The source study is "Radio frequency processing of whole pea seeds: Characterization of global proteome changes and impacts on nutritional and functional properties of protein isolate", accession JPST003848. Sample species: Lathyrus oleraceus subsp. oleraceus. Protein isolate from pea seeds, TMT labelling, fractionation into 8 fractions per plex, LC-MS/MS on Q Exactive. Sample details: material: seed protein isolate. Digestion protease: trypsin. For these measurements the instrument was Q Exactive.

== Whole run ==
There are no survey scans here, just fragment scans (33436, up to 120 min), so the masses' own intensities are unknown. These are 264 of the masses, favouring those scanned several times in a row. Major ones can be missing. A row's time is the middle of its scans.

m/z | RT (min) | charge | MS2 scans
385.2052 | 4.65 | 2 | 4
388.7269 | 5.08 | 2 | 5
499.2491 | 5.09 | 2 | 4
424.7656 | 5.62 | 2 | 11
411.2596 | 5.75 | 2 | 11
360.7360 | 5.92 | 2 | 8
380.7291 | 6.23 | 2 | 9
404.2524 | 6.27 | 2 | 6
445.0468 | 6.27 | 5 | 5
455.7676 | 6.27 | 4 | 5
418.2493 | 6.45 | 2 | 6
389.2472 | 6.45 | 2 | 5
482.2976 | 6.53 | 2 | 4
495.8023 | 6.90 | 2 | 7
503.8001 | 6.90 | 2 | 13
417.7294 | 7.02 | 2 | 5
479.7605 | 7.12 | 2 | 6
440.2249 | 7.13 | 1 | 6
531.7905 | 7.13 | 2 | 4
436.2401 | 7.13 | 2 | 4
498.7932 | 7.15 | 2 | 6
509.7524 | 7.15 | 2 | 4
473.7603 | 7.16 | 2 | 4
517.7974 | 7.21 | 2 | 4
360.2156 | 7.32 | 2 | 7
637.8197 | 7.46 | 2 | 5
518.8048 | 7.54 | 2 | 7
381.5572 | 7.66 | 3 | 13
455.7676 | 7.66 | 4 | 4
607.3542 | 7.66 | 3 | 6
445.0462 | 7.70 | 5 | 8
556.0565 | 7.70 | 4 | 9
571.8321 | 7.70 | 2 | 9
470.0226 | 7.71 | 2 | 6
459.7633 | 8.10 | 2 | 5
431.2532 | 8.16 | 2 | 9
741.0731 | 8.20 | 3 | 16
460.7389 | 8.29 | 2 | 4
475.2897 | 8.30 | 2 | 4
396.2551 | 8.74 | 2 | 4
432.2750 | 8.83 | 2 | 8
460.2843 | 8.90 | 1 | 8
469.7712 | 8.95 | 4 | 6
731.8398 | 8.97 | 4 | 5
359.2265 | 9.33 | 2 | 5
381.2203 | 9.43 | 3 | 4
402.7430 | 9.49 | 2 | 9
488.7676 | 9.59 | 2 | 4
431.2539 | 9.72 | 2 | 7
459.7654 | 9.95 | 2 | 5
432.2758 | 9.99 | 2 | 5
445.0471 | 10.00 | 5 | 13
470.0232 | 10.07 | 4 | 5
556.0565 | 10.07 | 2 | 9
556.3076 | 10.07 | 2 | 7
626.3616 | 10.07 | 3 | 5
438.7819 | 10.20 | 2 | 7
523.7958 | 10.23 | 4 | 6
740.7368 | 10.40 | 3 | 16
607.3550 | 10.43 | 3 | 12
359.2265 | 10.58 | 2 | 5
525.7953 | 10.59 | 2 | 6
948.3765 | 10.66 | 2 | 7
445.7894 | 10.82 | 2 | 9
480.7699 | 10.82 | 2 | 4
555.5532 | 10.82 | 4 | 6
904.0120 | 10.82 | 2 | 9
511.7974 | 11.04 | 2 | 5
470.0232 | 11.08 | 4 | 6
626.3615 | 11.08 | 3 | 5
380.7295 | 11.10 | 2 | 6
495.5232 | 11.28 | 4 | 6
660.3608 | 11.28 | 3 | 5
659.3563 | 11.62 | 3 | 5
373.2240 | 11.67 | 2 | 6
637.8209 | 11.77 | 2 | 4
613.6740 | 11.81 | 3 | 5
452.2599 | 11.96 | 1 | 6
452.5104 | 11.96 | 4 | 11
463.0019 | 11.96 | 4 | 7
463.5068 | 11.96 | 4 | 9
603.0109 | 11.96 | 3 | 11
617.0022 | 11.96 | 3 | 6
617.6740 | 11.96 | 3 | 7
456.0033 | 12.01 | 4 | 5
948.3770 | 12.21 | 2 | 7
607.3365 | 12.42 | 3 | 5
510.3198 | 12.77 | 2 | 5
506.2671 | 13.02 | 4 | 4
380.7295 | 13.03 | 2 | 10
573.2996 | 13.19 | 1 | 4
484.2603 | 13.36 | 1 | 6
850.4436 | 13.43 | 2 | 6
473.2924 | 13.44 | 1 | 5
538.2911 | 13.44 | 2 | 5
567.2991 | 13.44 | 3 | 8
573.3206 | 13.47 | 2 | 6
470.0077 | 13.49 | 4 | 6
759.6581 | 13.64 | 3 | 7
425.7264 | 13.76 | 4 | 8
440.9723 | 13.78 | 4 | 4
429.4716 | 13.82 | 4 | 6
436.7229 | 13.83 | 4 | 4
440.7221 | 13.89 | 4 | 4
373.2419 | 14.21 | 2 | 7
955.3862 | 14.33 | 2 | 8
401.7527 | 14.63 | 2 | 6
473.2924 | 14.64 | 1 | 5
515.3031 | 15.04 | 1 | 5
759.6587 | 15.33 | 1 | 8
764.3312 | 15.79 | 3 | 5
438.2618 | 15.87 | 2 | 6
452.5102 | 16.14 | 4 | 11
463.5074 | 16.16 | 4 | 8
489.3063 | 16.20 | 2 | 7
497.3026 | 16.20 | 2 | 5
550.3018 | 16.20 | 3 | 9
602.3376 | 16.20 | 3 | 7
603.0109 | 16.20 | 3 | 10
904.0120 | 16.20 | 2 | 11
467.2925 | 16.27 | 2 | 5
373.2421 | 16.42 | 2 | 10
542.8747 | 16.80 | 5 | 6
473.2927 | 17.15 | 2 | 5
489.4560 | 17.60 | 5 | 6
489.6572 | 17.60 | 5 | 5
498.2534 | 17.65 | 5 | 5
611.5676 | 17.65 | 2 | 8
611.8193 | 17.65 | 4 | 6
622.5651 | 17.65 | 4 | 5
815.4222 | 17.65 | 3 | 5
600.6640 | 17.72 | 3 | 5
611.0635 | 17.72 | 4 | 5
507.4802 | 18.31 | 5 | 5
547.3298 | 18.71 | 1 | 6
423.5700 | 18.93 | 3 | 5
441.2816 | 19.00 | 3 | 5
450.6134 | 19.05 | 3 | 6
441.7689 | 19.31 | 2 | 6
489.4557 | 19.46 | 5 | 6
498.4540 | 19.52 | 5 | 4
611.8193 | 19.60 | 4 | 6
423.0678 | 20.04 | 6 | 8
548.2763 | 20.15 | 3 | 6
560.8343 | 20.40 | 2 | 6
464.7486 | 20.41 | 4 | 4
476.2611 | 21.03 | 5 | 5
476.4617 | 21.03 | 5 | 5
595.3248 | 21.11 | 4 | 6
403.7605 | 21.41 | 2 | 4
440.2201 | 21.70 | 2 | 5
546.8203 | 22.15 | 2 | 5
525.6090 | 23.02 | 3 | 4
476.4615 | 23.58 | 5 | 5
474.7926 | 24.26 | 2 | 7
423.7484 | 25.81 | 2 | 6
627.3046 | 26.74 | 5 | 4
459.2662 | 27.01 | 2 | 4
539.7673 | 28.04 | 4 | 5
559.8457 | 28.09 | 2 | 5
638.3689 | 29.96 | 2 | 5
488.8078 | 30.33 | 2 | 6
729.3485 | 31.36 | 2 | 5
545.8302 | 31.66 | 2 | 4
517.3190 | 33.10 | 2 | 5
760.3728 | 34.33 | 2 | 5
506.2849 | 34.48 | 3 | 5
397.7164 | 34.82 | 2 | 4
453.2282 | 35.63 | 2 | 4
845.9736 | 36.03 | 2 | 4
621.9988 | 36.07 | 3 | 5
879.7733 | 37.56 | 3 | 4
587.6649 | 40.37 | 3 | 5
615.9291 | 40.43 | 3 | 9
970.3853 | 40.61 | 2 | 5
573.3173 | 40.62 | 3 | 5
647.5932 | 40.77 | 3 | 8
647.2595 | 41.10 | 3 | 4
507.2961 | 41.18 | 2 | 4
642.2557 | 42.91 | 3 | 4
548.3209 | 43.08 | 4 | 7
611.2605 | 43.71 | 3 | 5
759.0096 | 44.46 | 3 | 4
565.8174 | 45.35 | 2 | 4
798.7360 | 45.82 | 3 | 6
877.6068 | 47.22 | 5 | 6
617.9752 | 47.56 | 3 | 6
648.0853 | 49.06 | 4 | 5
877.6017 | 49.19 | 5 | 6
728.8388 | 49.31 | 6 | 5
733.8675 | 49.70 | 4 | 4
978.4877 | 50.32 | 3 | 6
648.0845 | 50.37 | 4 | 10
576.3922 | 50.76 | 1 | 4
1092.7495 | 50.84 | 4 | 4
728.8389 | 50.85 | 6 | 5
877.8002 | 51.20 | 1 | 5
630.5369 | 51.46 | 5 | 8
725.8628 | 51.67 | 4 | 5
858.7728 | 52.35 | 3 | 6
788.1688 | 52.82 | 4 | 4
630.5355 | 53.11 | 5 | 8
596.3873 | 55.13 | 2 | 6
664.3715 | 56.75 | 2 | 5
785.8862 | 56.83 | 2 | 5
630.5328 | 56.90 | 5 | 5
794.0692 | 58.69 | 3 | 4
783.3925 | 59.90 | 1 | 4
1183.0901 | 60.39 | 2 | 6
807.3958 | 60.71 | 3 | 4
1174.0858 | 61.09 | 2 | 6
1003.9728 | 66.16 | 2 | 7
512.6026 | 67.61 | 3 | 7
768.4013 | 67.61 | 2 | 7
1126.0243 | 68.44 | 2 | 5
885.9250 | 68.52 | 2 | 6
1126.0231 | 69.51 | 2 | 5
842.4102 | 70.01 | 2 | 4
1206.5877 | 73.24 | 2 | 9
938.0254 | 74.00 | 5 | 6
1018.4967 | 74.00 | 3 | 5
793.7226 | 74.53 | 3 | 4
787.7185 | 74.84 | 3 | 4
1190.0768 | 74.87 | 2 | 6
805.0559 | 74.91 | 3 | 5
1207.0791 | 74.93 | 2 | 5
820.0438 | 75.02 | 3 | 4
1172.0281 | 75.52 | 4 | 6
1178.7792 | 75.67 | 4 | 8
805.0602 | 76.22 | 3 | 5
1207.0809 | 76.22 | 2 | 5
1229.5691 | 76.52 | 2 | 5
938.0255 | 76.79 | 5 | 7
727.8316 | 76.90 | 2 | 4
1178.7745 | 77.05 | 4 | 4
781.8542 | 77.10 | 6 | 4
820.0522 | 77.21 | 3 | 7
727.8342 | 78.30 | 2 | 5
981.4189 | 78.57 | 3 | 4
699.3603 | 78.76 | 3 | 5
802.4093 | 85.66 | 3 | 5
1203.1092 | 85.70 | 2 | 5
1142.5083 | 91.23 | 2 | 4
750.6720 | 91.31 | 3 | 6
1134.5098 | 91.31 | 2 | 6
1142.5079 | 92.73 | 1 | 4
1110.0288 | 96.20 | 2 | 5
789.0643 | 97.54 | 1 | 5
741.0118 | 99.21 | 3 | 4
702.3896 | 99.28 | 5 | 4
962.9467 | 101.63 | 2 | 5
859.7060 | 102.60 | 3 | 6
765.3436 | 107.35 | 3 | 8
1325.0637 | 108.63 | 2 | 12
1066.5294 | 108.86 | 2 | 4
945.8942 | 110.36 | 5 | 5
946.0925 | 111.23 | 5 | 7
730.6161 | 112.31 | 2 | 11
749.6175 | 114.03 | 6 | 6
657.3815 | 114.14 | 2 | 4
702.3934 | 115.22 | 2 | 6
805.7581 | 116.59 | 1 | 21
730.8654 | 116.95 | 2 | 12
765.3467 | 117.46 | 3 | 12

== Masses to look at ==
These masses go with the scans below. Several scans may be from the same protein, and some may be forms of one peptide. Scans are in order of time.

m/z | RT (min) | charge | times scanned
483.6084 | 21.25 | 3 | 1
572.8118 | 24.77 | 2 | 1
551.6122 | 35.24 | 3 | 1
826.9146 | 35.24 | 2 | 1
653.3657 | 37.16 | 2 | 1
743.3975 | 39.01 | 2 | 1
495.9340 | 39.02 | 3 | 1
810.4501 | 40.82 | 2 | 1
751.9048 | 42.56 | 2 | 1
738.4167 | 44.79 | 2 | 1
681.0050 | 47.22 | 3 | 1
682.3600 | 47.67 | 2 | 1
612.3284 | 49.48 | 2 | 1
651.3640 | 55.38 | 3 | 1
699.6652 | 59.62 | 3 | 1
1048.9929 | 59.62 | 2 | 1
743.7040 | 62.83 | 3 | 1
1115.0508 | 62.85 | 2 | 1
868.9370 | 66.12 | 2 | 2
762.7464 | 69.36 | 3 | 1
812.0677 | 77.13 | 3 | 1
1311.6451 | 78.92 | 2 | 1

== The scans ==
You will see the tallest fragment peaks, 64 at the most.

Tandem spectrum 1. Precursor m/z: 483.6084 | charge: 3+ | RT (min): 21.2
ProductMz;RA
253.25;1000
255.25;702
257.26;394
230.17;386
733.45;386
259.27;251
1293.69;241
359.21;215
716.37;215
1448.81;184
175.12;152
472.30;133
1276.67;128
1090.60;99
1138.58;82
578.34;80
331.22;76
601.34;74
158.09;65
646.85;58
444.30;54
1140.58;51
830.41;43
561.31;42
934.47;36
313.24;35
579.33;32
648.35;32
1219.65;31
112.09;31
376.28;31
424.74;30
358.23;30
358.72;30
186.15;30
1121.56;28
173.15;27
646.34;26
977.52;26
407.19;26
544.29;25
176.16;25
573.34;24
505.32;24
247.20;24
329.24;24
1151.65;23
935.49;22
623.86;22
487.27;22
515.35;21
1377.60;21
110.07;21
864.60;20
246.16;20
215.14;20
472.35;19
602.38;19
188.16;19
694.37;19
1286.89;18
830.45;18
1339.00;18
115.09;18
Potential peptides:
- (tmt)-EIEDNSK(tmt)R: 99%
Peaks accounted for:
whole tag 230.17
y4 733.45
b1 359.21
b4 716.37
parent 1448.81
y1 175.12
b2 472.30
y7 1090.60
a1 331.22
b3 601.34
y1-NH3 158.09
a2 444.30
b5 830.41
R-NH3 immonium 112.09
y5++ 424.74
y4-H2O++ 358.23
y4-NH3++ 358.72
y6 977.52
a3 573.34
y2-NH3 515.35
y3-NH3 602.38

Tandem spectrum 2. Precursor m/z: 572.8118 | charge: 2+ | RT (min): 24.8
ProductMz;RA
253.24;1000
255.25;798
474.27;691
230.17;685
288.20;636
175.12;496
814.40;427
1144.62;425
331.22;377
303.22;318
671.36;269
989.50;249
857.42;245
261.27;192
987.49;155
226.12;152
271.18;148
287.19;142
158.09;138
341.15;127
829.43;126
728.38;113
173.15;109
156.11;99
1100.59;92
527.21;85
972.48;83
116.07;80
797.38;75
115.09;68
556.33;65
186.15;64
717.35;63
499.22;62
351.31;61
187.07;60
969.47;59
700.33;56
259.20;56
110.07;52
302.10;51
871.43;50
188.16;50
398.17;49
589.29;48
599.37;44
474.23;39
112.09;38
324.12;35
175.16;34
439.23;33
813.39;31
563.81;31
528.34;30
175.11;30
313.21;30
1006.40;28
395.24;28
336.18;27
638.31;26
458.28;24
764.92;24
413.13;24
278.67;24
Potential peptides:
- (tmt)-TPQDGELR: 99%
Peaks accounted for:
y4 474.27
whole tag 230.17
y2 288.20
y1 175.12
y7 814.40
parent 1144.62
b1 331.22
a1 303.22
b4 671.36
b6 857.42
int PQ 226.12
y2-NH3 271.18
y1-NH3 158.09
int PQD 341.15
a6 829.43
b5 728.38
int PQDGE 527.21
y7-NH3 797.38
b3 556.33
y6 717.35
int GE 187.07
y6-NH3 700.33
int DGE 302.10
int PQDG 398.17
y5 589.29
R-NH3 immonium 112.09
parent-H2O++ 563.81
a3 528.34

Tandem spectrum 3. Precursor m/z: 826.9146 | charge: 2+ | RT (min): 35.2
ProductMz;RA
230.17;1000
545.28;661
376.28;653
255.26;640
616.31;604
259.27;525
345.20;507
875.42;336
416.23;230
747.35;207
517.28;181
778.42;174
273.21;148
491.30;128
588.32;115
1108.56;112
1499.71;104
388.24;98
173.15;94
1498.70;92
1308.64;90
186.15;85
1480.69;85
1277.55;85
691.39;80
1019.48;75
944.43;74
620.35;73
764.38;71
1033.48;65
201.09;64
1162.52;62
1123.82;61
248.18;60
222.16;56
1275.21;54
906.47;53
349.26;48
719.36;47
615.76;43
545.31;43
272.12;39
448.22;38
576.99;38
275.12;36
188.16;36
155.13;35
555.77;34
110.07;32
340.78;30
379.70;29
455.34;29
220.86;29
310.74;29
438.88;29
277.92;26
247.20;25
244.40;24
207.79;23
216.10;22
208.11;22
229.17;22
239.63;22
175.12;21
Potential peptides:
- (tmt)-DAEAMQSAEDK(tmt): 99%
Peaks accounted for:
whole tag 230.17
b3 545.28
y1 376.28
b4 616.31
b1 345.20
b6 875.42
b2 416.23
b5 747.35
a3 517.28
y5 778.42
y2 491.30
a4 588.32
y8 1108.56
a2 388.24
y10 1308.64
b10 1277.55
y4 691.39
b7-H2O 944.43
y3 620.35
b8 1033.48
int AE 201.09
b9 1162.52
y6 906.47
a5 719.36
int AEA 272.12
int QS 216.10

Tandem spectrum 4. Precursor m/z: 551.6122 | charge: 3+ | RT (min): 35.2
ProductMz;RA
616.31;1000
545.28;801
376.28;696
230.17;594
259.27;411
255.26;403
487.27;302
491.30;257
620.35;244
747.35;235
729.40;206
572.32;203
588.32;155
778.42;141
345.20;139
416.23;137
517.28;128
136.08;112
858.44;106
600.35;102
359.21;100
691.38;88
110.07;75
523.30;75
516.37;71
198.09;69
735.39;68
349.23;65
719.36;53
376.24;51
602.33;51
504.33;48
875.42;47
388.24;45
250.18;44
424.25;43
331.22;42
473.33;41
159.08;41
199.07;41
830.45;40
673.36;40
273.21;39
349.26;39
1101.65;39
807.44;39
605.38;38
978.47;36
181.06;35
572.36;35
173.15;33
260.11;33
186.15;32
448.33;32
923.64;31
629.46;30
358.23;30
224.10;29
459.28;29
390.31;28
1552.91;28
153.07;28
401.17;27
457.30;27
The same neutral mass as scan 3, in a different charge state and at about the same time. Shared peaks include scan 3's b4, b5, b6, y1, y2, y3, y4 and y5.
Potential peptides:
- (tmt)-DAEAMQSAEDK(tmt): 99%
Peaks accounted for:
b4 616.31
b3 545.28
y1 376.28
whole tag 230.17
y2 491.30
y3 620.35
b5 747.35
a4 588.32
y5 778.42
b1 345.20
b2 416.23
a3 517.28
y4 691.38
a5 719.36
y3-H2O 602.33
b6 875.42
a2 388.24
int SA 159.08
int MQ 260.11

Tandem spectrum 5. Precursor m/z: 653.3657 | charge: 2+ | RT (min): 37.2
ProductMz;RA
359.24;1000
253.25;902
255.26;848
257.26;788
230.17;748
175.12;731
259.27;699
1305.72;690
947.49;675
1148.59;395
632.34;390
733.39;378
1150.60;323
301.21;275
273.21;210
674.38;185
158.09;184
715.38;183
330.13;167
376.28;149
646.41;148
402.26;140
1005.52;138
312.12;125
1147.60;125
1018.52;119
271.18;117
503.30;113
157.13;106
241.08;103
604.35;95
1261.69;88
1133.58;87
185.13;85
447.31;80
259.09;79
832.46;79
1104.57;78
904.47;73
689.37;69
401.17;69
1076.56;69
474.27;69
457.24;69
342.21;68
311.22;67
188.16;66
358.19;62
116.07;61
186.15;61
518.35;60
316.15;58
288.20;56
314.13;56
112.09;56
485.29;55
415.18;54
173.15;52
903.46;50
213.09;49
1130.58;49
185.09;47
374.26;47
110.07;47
Potential peptides:
- (tmt)-ATTETVDALR: 99%
Peaks accounted for:
y3 359.24
whole tag 230.17
y1 175.12
parent 1305.72
b7 947.49
b4 632.34
b5 733.39
b1 301.21
a1 273.21
y6 674.38
y1-NH3 158.09
b5-H2O 715.38
b2 402.26
y9 1005.52
b8 1018.52
y2-NH3 271.18
b3 503.30
int AL-CO 157.13
a4 604.35
int AL 185.13
b6 832.46
y8 904.47
y4 474.27
y4-NH3 457.24
y3-NH3 342.21
int TVD 316.15
y2 288.20
R-NH3 immonium 112.09
b3-H2O 485.29
a2 374.26

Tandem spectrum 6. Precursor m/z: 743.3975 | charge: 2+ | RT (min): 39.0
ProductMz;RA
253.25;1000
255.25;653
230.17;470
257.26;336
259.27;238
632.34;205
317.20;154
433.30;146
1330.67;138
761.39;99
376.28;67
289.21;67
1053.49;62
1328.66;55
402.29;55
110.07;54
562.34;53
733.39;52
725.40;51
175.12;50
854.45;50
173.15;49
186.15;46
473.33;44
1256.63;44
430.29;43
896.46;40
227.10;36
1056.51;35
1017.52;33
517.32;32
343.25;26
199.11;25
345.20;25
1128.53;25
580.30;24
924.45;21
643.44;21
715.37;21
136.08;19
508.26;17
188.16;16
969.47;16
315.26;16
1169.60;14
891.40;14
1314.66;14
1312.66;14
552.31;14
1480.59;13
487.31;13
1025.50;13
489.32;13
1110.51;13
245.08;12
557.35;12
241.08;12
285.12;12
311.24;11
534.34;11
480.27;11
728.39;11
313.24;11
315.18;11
Potential peptides:
- (tmt)-SLSDEYEGK(tmt): 99%
Peaks accounted for:
whole tag 230.17
b4 632.34
b1 317.20
y2 433.30
b5 761.39
y1 376.28
a1 289.21
b7 1053.49
a2 402.29
y3 562.34
a5 733.39
y4 725.40
y5 854.45
b2 430.29
a6 896.46
y7 1056.51
b3 517.32
b6 924.45
Y immonium 136.08
y6 969.47
y8 1169.60
a7 1025.50
a3 489.32
b8 1110.51

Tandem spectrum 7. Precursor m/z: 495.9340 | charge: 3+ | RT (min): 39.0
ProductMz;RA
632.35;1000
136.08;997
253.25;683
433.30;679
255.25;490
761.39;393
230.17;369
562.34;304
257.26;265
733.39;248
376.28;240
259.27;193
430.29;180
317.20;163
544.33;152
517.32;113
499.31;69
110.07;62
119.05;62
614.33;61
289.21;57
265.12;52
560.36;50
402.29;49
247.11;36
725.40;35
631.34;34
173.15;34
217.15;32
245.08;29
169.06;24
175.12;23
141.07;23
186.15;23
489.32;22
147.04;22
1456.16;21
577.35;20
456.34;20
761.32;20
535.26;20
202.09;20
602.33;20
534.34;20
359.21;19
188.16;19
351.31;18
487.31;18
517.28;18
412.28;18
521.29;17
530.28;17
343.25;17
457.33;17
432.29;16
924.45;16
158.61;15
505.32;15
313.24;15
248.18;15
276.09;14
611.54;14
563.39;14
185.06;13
Same neutral mass as scan 6, in a different charge state and at about the same time. The peaks in common include scan 6's b3, b4, b5, b6, y1, y2, y3 and y4.
Potential peptides:
- (tmt)-SLSDEYEGK(tmt): 99%
Peaks accounted for:
b4 632.35
Y immonium 136.08
y2 433.30
b5 761.39
whole tag 230.17
y3 562.34
a5 733.39
y1 376.28
b2 430.29
b1 317.20
y3-H2O 544.33
b3 517.32
b3-H2O 499.31
b4-H2O 614.33
a1 289.21
a2 402.29
y4 725.40
y2++ 217.15
int DE 245.08
a3 489.32
b2-H2O 412.28
b6 924.45

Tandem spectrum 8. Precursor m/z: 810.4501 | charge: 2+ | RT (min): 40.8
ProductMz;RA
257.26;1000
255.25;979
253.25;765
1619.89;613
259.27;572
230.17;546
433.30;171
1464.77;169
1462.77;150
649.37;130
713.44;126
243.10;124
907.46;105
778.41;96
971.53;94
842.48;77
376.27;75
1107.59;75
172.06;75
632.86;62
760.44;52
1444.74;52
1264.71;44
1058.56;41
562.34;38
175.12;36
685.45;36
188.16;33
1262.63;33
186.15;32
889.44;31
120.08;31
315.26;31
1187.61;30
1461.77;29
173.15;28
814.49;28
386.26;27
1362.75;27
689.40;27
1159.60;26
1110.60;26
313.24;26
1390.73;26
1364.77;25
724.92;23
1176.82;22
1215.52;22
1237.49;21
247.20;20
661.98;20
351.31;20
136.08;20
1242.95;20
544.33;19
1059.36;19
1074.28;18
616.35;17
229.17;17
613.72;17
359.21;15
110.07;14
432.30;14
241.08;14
Potential peptides:
- (tmt)-LTPATEESEGK(tmt): 65%
- something else: 35%
Peaks accounted for:
parent 1619.89
whole tag 230.17
y2 433.30
y4 649.37
b5 713.44
y6 907.46
y5 778.41
b7 971.53
b6 842.48
y1 376.27
b8 1058.56
y3 562.34
a5 685.45
y6-H2O 889.44
a1 315.26
b9 1187.61
a6 814.49
a9 1159.60
y3-H2O 544.33

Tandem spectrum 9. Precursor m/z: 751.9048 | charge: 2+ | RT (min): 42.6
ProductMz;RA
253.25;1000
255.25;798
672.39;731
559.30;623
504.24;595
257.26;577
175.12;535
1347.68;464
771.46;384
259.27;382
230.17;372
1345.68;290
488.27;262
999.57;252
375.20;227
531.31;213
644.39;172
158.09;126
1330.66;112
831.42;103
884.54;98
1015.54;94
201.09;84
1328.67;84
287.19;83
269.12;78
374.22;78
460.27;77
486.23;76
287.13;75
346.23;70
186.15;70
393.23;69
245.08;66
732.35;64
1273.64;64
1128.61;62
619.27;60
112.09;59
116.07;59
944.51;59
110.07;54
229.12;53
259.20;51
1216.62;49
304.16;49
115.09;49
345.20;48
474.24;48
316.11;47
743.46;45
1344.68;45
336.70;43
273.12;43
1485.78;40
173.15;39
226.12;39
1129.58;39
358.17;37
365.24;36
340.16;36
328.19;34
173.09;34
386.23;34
Potential peptides:
- (tmt)-GSNALVLDEAER: 99%
Peaks accounted for:
b5 672.39
b4 559.30
y4 504.24
y1 175.12
b6 771.46
whole tag 230.17
b3 488.27
b8 999.57
y3 375.20
a4 531.31
a5 644.39
y1-NH3 158.09
y7 831.42
b7 884.54
y9 1015.54
int EA 201.09
b1 287.19
b2 374.22
a3 460.27
y4-H2O 486.23
y2-NH3 287.13
a2 346.23
int DE 245.08
y6 732.35
b9 1128.61
y5 619.27
R-NH3 immonium 112.09
y8 944.51
int LD 229.12
a1 259.20
y11 1216.62
y2 304.16
int DEA 316.11
a6 743.46
int SNA 273.12
y10 1129.58
y3-NH3 358.17
int VLD 328.19
int EA-CO 173.09

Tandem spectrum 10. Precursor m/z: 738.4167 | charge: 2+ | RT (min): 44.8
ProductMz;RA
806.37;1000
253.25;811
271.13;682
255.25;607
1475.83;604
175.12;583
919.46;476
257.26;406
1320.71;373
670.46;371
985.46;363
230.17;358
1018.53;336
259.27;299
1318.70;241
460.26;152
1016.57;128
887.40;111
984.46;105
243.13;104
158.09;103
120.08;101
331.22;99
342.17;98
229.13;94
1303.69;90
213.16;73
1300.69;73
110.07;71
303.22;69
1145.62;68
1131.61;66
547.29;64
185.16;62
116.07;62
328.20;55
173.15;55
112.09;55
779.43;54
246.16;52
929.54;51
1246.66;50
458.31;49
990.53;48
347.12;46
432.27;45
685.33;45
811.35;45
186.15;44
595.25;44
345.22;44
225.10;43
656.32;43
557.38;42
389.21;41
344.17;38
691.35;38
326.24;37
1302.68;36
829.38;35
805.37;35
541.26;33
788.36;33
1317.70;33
Potential peptides:
- (tmt)-TESGSDIVIVAR: 99%
Peaks accounted for:
b6 806.37
parent 1475.83
y1 175.12
b7 919.46
y6 670.46
whole tag 230.17
b8 1018.53
b2 460.26
y10 1016.57
y1-NH3 158.09
b1 331.22
y2-NH3 229.13
a1 303.22
y11 1145.62
b9 1131.61
b3 547.29
y3-NH3 328.20
R-NH3 immonium 112.09
y2 246.16
y9 929.54
y4 458.31
a8 990.53
int SGSD 347.12
a2 432.27
y3 345.22
y5 557.38
b5 691.35
int IVI 326.24
b6-H2O 788.36

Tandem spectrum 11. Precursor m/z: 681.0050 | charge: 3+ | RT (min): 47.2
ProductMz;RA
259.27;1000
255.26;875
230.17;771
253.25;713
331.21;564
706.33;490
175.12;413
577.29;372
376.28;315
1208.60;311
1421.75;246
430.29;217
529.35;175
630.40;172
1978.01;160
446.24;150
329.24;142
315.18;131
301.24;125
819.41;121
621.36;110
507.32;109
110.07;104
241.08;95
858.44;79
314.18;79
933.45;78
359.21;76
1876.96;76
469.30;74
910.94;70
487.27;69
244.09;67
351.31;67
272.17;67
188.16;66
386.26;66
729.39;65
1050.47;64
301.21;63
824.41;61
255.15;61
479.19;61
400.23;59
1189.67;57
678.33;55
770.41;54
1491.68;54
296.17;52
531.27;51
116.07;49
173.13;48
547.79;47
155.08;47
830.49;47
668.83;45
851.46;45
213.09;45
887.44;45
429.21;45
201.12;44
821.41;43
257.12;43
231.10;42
Potential peptides:
- (tmt)-TMDEINEQTENMK(tmt): 99%
Peaks accounted for:
whole tag 230.17
b4 706.33
b3 577.29
y1 376.28
b5 819.41
y3 621.36
y2 507.32
b6 933.45
a4 678.33
y5 851.46

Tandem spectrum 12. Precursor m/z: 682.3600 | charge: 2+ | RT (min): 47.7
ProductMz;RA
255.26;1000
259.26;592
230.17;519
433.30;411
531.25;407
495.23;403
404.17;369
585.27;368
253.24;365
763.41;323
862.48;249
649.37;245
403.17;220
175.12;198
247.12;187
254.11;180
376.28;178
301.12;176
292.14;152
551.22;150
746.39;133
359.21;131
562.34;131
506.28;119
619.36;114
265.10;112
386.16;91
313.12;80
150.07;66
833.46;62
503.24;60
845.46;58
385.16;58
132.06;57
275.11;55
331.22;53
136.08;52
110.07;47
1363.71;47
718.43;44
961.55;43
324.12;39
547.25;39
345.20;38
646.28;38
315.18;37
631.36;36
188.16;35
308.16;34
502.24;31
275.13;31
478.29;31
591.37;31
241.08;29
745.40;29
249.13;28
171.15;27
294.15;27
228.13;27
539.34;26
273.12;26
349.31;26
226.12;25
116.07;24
Potential peptides: unassigned

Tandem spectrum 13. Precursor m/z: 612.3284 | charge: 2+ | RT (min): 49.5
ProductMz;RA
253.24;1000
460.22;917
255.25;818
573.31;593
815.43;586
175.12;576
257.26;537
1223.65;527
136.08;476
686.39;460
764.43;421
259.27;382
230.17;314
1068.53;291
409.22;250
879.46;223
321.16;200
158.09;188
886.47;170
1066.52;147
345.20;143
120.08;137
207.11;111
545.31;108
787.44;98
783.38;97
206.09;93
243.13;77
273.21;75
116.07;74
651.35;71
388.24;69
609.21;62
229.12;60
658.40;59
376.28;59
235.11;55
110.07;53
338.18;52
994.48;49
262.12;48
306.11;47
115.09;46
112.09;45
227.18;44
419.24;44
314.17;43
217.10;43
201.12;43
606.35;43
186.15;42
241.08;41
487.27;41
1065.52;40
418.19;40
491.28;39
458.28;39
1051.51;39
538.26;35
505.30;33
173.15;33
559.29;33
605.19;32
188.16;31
Potential peptides:
- (tmt)-DDILEAYR: 99%
Peaks accounted for:
b2 460.22
b3 573.31
b5 815.43
y1 175.12
parent 1223.65
Y immonium 136.08
b4 686.39
y6 764.43
whole tag 230.17
y3 409.22
y7 879.46
y2-NH3 321.16
y1-NH3 158.09
b6 886.47
b1 345.20
int AY-CO 207.11
a3 545.31
a5 787.44
int LE 243.13
y5 651.35
int DI 229.12
int AY 235.11
y2 338.18
R-NH3 immonium 112.09
int IL 227.18
int LEA 314.17
int DI-CO 201.12
y4 538.26

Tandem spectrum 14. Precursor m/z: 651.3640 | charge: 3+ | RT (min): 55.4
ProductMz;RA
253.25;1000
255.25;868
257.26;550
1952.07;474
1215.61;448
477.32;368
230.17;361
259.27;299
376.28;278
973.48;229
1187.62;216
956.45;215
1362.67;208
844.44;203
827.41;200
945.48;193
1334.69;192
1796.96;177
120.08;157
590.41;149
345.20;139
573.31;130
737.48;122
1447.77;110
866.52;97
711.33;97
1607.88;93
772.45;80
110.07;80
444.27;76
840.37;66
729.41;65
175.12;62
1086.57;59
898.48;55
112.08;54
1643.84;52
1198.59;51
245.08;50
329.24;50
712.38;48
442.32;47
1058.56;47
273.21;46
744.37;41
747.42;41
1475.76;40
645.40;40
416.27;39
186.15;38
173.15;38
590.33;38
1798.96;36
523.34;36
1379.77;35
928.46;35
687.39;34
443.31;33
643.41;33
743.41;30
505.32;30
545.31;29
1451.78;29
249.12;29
Potential peptides:
- (tmt)-DVERDEIEFITK(tmt): 99%
Peaks accounted for:
parent 1952.07
b8 1215.61
y2 477.32
whole tag 230.17
y1 376.28
b6 973.48
a8 1187.62
b6-NH3 956.45
b9 1362.67
b5 844.44
b5-NH3 827.41
a6 945.48
F immonium 120.08
y3 590.41
b1 345.20
b3 573.31
y4 737.48
y5 866.52
y11 1607.88
b2 444.27
b4 729.41
b7 1086.57
b8-NH3 1198.59
b4-NH3 712.38
a7 1058.56
b10 1475.76
a2 416.27
y9 1379.77
a3 545.31

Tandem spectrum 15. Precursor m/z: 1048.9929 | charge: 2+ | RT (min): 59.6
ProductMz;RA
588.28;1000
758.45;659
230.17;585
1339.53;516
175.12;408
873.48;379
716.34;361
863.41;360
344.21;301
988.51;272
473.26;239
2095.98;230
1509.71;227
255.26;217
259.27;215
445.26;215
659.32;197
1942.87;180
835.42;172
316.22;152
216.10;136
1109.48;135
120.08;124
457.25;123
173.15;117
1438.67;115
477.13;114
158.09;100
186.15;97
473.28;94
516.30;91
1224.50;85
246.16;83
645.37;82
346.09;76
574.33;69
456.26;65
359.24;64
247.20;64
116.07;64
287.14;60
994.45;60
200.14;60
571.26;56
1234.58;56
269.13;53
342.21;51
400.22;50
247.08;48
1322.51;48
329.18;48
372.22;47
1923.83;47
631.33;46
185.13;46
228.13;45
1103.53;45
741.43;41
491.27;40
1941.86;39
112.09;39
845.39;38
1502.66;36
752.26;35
Potential peptides:
- (tmt)-NEDAGFMDDDIATNIAR: 99%
Peaks accounted for:
b3 588.28
y7 758.45
whole tag 230.17
b10 1339.53
y1 175.12
y8 873.48
b5 716.34
b6 863.41
b1 344.21
y9 988.51
b2 473.26
y14 1509.71
a2 445.26
b4 659.32
a6 835.42
a1 316.22
int TN 216.10
b8 1109.48
F immonium 120.08
y13 1438.67
int MDDD 477.13
y1-NH3 158.09
y4 473.28
b9 1224.50
y2 246.16
y6 645.37
int DDD 346.09
y5 574.33
y4-NH3 456.26
y3 359.24
int ATN 287.14
b7 994.45
int NI-CO 200.14
b3-NH3 571.26
y11 1234.58
int ATN-H2O 269.13
y3-NH3 342.21
int IATN 400.22
int MD 247.08
b10-NH3 1322.51
int TNI 329.18
a4 631.33
int IA 185.13
int NI 228.13
y10 1103.53
y7-NH3 741.43
R-NH3 immonium 112.09

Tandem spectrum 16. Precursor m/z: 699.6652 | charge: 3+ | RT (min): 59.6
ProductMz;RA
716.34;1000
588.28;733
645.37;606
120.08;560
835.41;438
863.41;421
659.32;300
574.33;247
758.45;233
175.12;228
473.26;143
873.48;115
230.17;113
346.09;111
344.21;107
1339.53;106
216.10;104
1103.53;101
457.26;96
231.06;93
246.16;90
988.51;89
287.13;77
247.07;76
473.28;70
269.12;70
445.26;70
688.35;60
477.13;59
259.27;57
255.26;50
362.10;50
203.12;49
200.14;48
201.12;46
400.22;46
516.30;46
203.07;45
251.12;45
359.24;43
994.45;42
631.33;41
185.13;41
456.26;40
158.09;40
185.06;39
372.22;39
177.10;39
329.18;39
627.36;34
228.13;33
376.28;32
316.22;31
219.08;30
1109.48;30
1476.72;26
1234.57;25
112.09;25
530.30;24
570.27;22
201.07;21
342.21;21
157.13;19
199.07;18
Same neutral mass as scan 15, at another charge and at about the same time. Shared peaks include scan 15's y4, y5, y6, y7, y8, y9, y10 and y11.
Potential peptides:
- (tmt)-NEDAGFMDDDIATNIAR: 99%
Peaks accounted for:
b5 716.34
b3 588.28
y6 645.37
F immonium 120.08
a6 835.41
b6 863.41
b4 659.32
y5 574.33
y7 758.45
y1 175.12
b2 473.26
y8 873.48
whole tag 230.17
int DDD 346.09
b1 344.21
b10 1339.53
int TN 216.10
y10 1103.53
int DD 231.06
y2 246.16
y9 988.51
int ATN 287.13
int MD 247.07
y4 473.28
int ATN-H2O 269.12
a2 445.26
a5 688.35
int MDDD 477.13
int MDD 362.10
int NI-CO 200.14
int IATN 400.22
int DD-CO 203.07
y3 359.24
b7 994.45
a4 631.33
int IA 185.13
y4-NH3 456.26
y1-NH3 158.09
int TNI 329.18
y6-H2O 627.36
int NI 228.13
a1 316.22
int MD-CO 219.08
b8 1109.48
y11 1234.57
R-NH3 immonium 112.09
b3-H2O 570.27
y3-NH3 342.21
int IA-CO 157.13

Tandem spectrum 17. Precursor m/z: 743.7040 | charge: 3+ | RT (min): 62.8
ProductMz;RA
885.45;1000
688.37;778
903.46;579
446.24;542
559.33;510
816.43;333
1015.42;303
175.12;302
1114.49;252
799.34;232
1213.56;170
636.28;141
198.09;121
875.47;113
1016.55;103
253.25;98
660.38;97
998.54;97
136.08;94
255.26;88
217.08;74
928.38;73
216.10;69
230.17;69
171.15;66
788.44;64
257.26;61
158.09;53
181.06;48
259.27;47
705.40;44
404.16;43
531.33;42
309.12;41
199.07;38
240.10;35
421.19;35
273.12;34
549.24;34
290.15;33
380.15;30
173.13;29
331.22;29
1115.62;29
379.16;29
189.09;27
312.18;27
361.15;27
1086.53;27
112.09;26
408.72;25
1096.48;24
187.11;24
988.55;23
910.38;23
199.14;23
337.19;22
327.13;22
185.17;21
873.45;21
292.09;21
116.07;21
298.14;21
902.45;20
Potential peptides:
- (tmt)-TDIEQSIVVSEYSQMDR: 99%
Peaks accounted for:
b6-H2O 885.45
b4 688.37
b6 903.46
b2 446.24
b3 559.33
b5 816.43
y8 1015.42
y1 175.12
y9 1114.49
y6 799.34
y10 1213.56
y5 636.28
int QS-H2O 198.09
a6 875.47
b7 1016.55
a4 660.38
b7-H2O 998.54
Y immonium 136.08
int SE 217.08
y7 928.38
int QS 216.10
whole tag 230.17
int VV-CO 171.15
a5 788.44
y1-NH3 158.09
y3-NH3 404.16
a3 531.33
int SE-H2O 199.07
y3 421.19
y2-NH3 273.12
y4 549.24
y2 290.15
int SEY 380.15
b1 331.22
b8 1115.62
int YSQ 379.16
int SE-CO 189.09
int YSQ-H2O 361.15
R-NH3 immonium 112.09
y9-H2O 1096.48
int VS 187.11
a7 988.55
y7-H2O 910.38
int VV 199.14

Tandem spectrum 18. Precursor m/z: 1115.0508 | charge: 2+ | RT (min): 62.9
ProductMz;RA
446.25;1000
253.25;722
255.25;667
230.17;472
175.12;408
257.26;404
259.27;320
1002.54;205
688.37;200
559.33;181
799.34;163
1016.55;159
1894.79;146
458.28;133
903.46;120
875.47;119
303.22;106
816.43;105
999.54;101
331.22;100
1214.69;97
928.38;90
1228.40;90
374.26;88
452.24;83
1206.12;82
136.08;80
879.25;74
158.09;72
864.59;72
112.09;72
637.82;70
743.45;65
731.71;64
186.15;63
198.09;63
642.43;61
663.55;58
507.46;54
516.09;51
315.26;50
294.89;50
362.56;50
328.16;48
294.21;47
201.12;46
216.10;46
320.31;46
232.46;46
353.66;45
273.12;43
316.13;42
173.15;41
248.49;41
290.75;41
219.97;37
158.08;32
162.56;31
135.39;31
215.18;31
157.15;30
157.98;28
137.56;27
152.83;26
The same neutral mass as scan 17, at another charge and at about the same time. Shared peaks include that scan's b3, b4, b5, b6, b7, y1, y6 and y7.
Potential peptides:
- (tmt)-TDIEQSIVVSEYSQMDR: 99%
Peaks accounted for:
b2 446.25
whole tag 230.17
y1 175.12
b4 688.37
b3 559.33
y6 799.34
b7 1016.55
b6 903.46
a6 875.47
a1 303.22
b5 816.43
b1 331.22
b9 1214.69
y7 928.38
Y immonium 136.08
y1-NH3 158.09
R-NH3 immonium 112.09
y2-NH3 273.12

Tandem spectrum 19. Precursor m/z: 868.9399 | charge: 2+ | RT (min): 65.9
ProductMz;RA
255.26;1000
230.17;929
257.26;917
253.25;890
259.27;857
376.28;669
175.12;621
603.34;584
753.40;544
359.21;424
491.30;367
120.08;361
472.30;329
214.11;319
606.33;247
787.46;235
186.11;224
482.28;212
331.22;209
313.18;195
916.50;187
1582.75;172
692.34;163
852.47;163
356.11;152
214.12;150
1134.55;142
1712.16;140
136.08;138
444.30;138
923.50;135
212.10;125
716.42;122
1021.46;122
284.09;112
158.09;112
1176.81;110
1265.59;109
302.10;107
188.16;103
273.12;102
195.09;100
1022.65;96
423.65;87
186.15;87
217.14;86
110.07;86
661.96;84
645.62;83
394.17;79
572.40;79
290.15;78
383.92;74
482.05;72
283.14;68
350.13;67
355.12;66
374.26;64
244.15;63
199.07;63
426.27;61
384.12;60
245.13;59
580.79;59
Potential peptides:
- (tmt)-ELMLAEESAMLDR: 98%
Peaks accounted for:
whole tag 230.17
y1 175.12
b3 603.34
b1 359.21
b2 472.30
b5 787.46
a1 331.22
b6 916.50
y6 692.34
y10 1134.55
a2 444.30
b4 716.42
y9 1021.46
y1-NH3 158.09
y11 1265.59
y2-NH3 273.12
y2 290.15

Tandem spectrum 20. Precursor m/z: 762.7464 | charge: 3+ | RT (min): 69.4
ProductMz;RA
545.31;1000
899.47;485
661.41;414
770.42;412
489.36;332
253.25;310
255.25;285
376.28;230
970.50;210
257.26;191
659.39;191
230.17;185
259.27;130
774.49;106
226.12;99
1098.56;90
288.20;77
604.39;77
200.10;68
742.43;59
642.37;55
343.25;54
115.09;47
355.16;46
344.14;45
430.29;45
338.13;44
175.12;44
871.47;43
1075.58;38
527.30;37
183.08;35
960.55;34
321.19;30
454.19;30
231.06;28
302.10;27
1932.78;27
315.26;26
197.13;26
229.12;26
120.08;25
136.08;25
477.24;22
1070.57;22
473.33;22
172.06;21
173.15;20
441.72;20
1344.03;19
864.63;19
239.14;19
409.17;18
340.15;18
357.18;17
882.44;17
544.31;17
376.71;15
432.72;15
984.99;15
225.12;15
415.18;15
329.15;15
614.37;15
Potential peptides:
- (tmt)-LSDPQEAQIDDAIGDLK(tmt): 99%
Peaks accounted for:
b3 545.31
b6 899.47
y4 661.41
b5 770.42
y2 489.36
y1 376.28
b7 970.50
whole tag 230.17
y5 774.49
int PQ 226.12
b8 1098.56
y3 604.39
int AQ 200.10
a5 742.43
b4 642.37
b1 343.25
int PQE 355.16
int IDD 344.14
b2 430.29
a6 871.47
y8 1075.58
b3-H2O 527.30
y7 960.55
int DD 231.06
int DDA 302.10
a1 315.26
int ID 229.12
a8 1070.57
int QID 357.18
b6-NH3 882.44
int IDDA 415.18
int QEA 329.15
a4 614.37

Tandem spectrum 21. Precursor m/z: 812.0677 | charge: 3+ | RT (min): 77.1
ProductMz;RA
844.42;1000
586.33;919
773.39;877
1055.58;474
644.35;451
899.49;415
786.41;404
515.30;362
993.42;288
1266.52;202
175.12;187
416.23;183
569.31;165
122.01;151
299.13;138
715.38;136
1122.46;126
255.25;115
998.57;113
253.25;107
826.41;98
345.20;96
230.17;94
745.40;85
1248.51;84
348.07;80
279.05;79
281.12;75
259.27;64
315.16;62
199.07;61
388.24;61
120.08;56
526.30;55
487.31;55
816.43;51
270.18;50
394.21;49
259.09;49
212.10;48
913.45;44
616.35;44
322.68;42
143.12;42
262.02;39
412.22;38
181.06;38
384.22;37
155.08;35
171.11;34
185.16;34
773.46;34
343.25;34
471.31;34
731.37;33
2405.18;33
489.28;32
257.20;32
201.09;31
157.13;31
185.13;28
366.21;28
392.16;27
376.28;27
Potential peptides:
- [+229.1629]-DAVEEAC[+45.9877]ESGIGVIAEPGGSIR: 90%
Peaks accounted for:
b6 844.42
y6 586.33
b5 773.39
y11 1055.58
b4 644.35
y9 899.49
y8 786.41
b3 515.30
b7 993.42
b10 1266.52
y1 175.12
b2 416.23
y6-NH3 569.31
int PGGS 299.13
y7 715.38
b8 1122.46
y10 998.57
b6-H2O 826.41
b1 345.20
whole tag 230.17
a5 745.40
b10-H2O 1248.51
int C[+45.9877]E 279.05
int SGIG 315.16
a2 388.24
a3 487.31
a6 816.43
int IGV 270.18
int EE 259.09
int PGG 212.10
a4 616.35
int AV-CO 143.12
int PGGSI 412.22
int PG 155.08
int AV 171.11
y5 489.28
int EA 201.09
int IA-CO 157.13
int IA 185.13

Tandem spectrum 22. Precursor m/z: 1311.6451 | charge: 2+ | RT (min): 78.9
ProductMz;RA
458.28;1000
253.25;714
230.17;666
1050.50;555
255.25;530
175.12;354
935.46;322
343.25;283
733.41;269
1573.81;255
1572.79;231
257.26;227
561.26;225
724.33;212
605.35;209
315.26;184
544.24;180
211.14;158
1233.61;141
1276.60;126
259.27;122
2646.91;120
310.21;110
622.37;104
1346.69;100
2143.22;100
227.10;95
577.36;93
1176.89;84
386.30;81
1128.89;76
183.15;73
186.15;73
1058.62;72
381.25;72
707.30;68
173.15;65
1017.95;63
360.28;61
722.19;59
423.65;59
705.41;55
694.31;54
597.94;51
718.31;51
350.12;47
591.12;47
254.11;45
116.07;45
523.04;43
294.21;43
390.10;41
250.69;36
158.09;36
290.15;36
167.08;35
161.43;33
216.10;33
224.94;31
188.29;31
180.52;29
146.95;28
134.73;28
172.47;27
Potential peptides:
- (tmt)-LDFQSDDPELPLVAEYPSSDR: 99%
Peaks accounted for:
b2 458.28
whole tag 230.17
b7 1050.50
y1 175.12
b6 935.46
b1 343.25
b4 733.41
y14 iso1 1573.81
y14 1572.79
y5 561.26
y6 724.33
b3 605.35
a1 315.26
y5-NH3 544.24
int LP 211.14
y11 1233.61
b9 1276.60
int PLV 310.21
y12 1346.69
int PE 227.10
a3 577.36
int LP-CO 183.15
int PLVA 381.25
y6-NH3 707.30
a4 705.41
y1-NH3 158.09
y2 290.15
int QS 216.10

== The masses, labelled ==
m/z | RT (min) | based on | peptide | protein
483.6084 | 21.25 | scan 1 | (tmt)-EIEDNSK(tmt)R | Protein transport protein Sec31B (A0A9D4ZXQ5)
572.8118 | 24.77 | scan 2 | (tmt)-TPQDGELR | MGS-like domain-containing protein (A0A9D5AKZ2)
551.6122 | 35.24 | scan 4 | (tmt)-DAEAMQSAEDK(tmt) | SMP domain-containing protein (A0A9D4WYV9)
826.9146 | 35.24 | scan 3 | (tmt)-DAEAMQSAEDK(tmt) | SMP domain-containing protein (A0A9D4WYV9)
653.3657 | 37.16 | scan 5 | (tmt)-ATTETVDALR | RWD domain-containing protein (A0A9D4X5G6)
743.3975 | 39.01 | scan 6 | (tmt)-SLSDEYEGK(tmt) | Protein transport protein Sec31B (A0A9D4ZXQ5)
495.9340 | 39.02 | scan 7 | (tmt)-SLSDEYEGK(tmt) | Protein transport protein Sec31B (A0A9D4ZXQ5)
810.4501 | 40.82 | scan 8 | (tmt)-LTPATEESEGK(tmt) (uncertain) | -
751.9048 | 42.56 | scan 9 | (tmt)-GSNALVLDEAER | T-complex protein 1 subunit delta (A0A9D4VFP7)
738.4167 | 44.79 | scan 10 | (tmt)-TESGSDIVIVAR | Isocitrate lyase (A0A9D4Y472)
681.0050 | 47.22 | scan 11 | (tmt)-TMDEINEQTENMK(tmt) | RWD domain-containing protein (A0A9D4X5G6)
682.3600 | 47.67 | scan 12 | unlabelled | -
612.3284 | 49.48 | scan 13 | (tmt)-DDILEAYR | MGS-like domain-containing protein (A0A9D5AKZ2)
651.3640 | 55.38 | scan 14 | (tmt)-DVERDEIEFITK(tmt) | T-complex protein 1 subunit delta (A0A9D4VFP7)
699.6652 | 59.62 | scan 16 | (tmt)-NEDAGFMDDDIATNIAR | SMP domain-containing protein (A0A9D4WYV9)
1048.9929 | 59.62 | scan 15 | (tmt)-NEDAGFMDDDIATNIAR | SMP domain-containing protein (A0A9D4WYV9)
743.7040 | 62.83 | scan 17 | (tmt)-TDIEQSIVVSEYSQMDR | T-complex protein 1 subunit delta (A0A9D4VFP7)
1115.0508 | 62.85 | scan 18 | (tmt)-TDIEQSIVVSEYSQMDR | T-complex protein 1 subunit delta (A0A9D4VFP7)
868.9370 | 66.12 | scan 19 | (tmt)-ELMLAEESAMLDR | MICOS complex subunit MIC60 (A0A9D4VIQ2)
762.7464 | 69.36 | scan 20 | (tmt)-LSDPQEAQIDDAIGDLK(tmt) | MICOS complex subunit MIC60 (A0A9D4VIQ2)
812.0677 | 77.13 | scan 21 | [+229.1629]-DAVEEAC[+45.9877]ESGIGVIAEPGGSIR | MGS-like domain-containing protein (A0A9D5AKZ2)
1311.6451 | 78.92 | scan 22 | (tmt)-LDFQSDDPELPLVAEYPSSDR | Protein transport protein Sec31B (A0A9D4ZXQ5)

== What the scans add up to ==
- Scans 1, 6, 7 and 22: 3 peptides of Protein transport protein Sec31B (KIW84_075147, A0A9D4ZXQ5). These scans cover residues 46-66, 693-701 and 1042-1049 of its 1120 residues.
- Scans 2, 13 and 21: 3 peptides of MGS-like domain-containing protein (KIW84_056180, A0A9D5AKZ2). These scans cover residues 364-371, 482-489 and 556-577 of its 602 residues.
- Scans 3, 4, 15 and 16: 2 peptides of SMP domain-containing protein (KIW84_056654, A0A9D4WYV9). These scans cover residues 35-45 and 66-82 of its 125 residues.
- Scans 5 and 11: 2 peptides of RWD domain-containing protein (KIW84_058272, A0A9D4X5G6). These scans cover residues 225-234 and 255-267 of its 348 residues.
- Scans 9, 14, 17 and 18: 3 peptides of T-complex protein 1 subunit delta (KIW84_070236, A0A9D4VFP7). These scans cover residues 250-266, 319-330 and 383-394 of its 530 residues.
- Scans 19 and 20: 2 peptides of MICOS complex subunit MIC60 (KIW84_071414, A0A9D4VIQ2). These scans cover residues 94-110 and 370-382 of its 650 residues.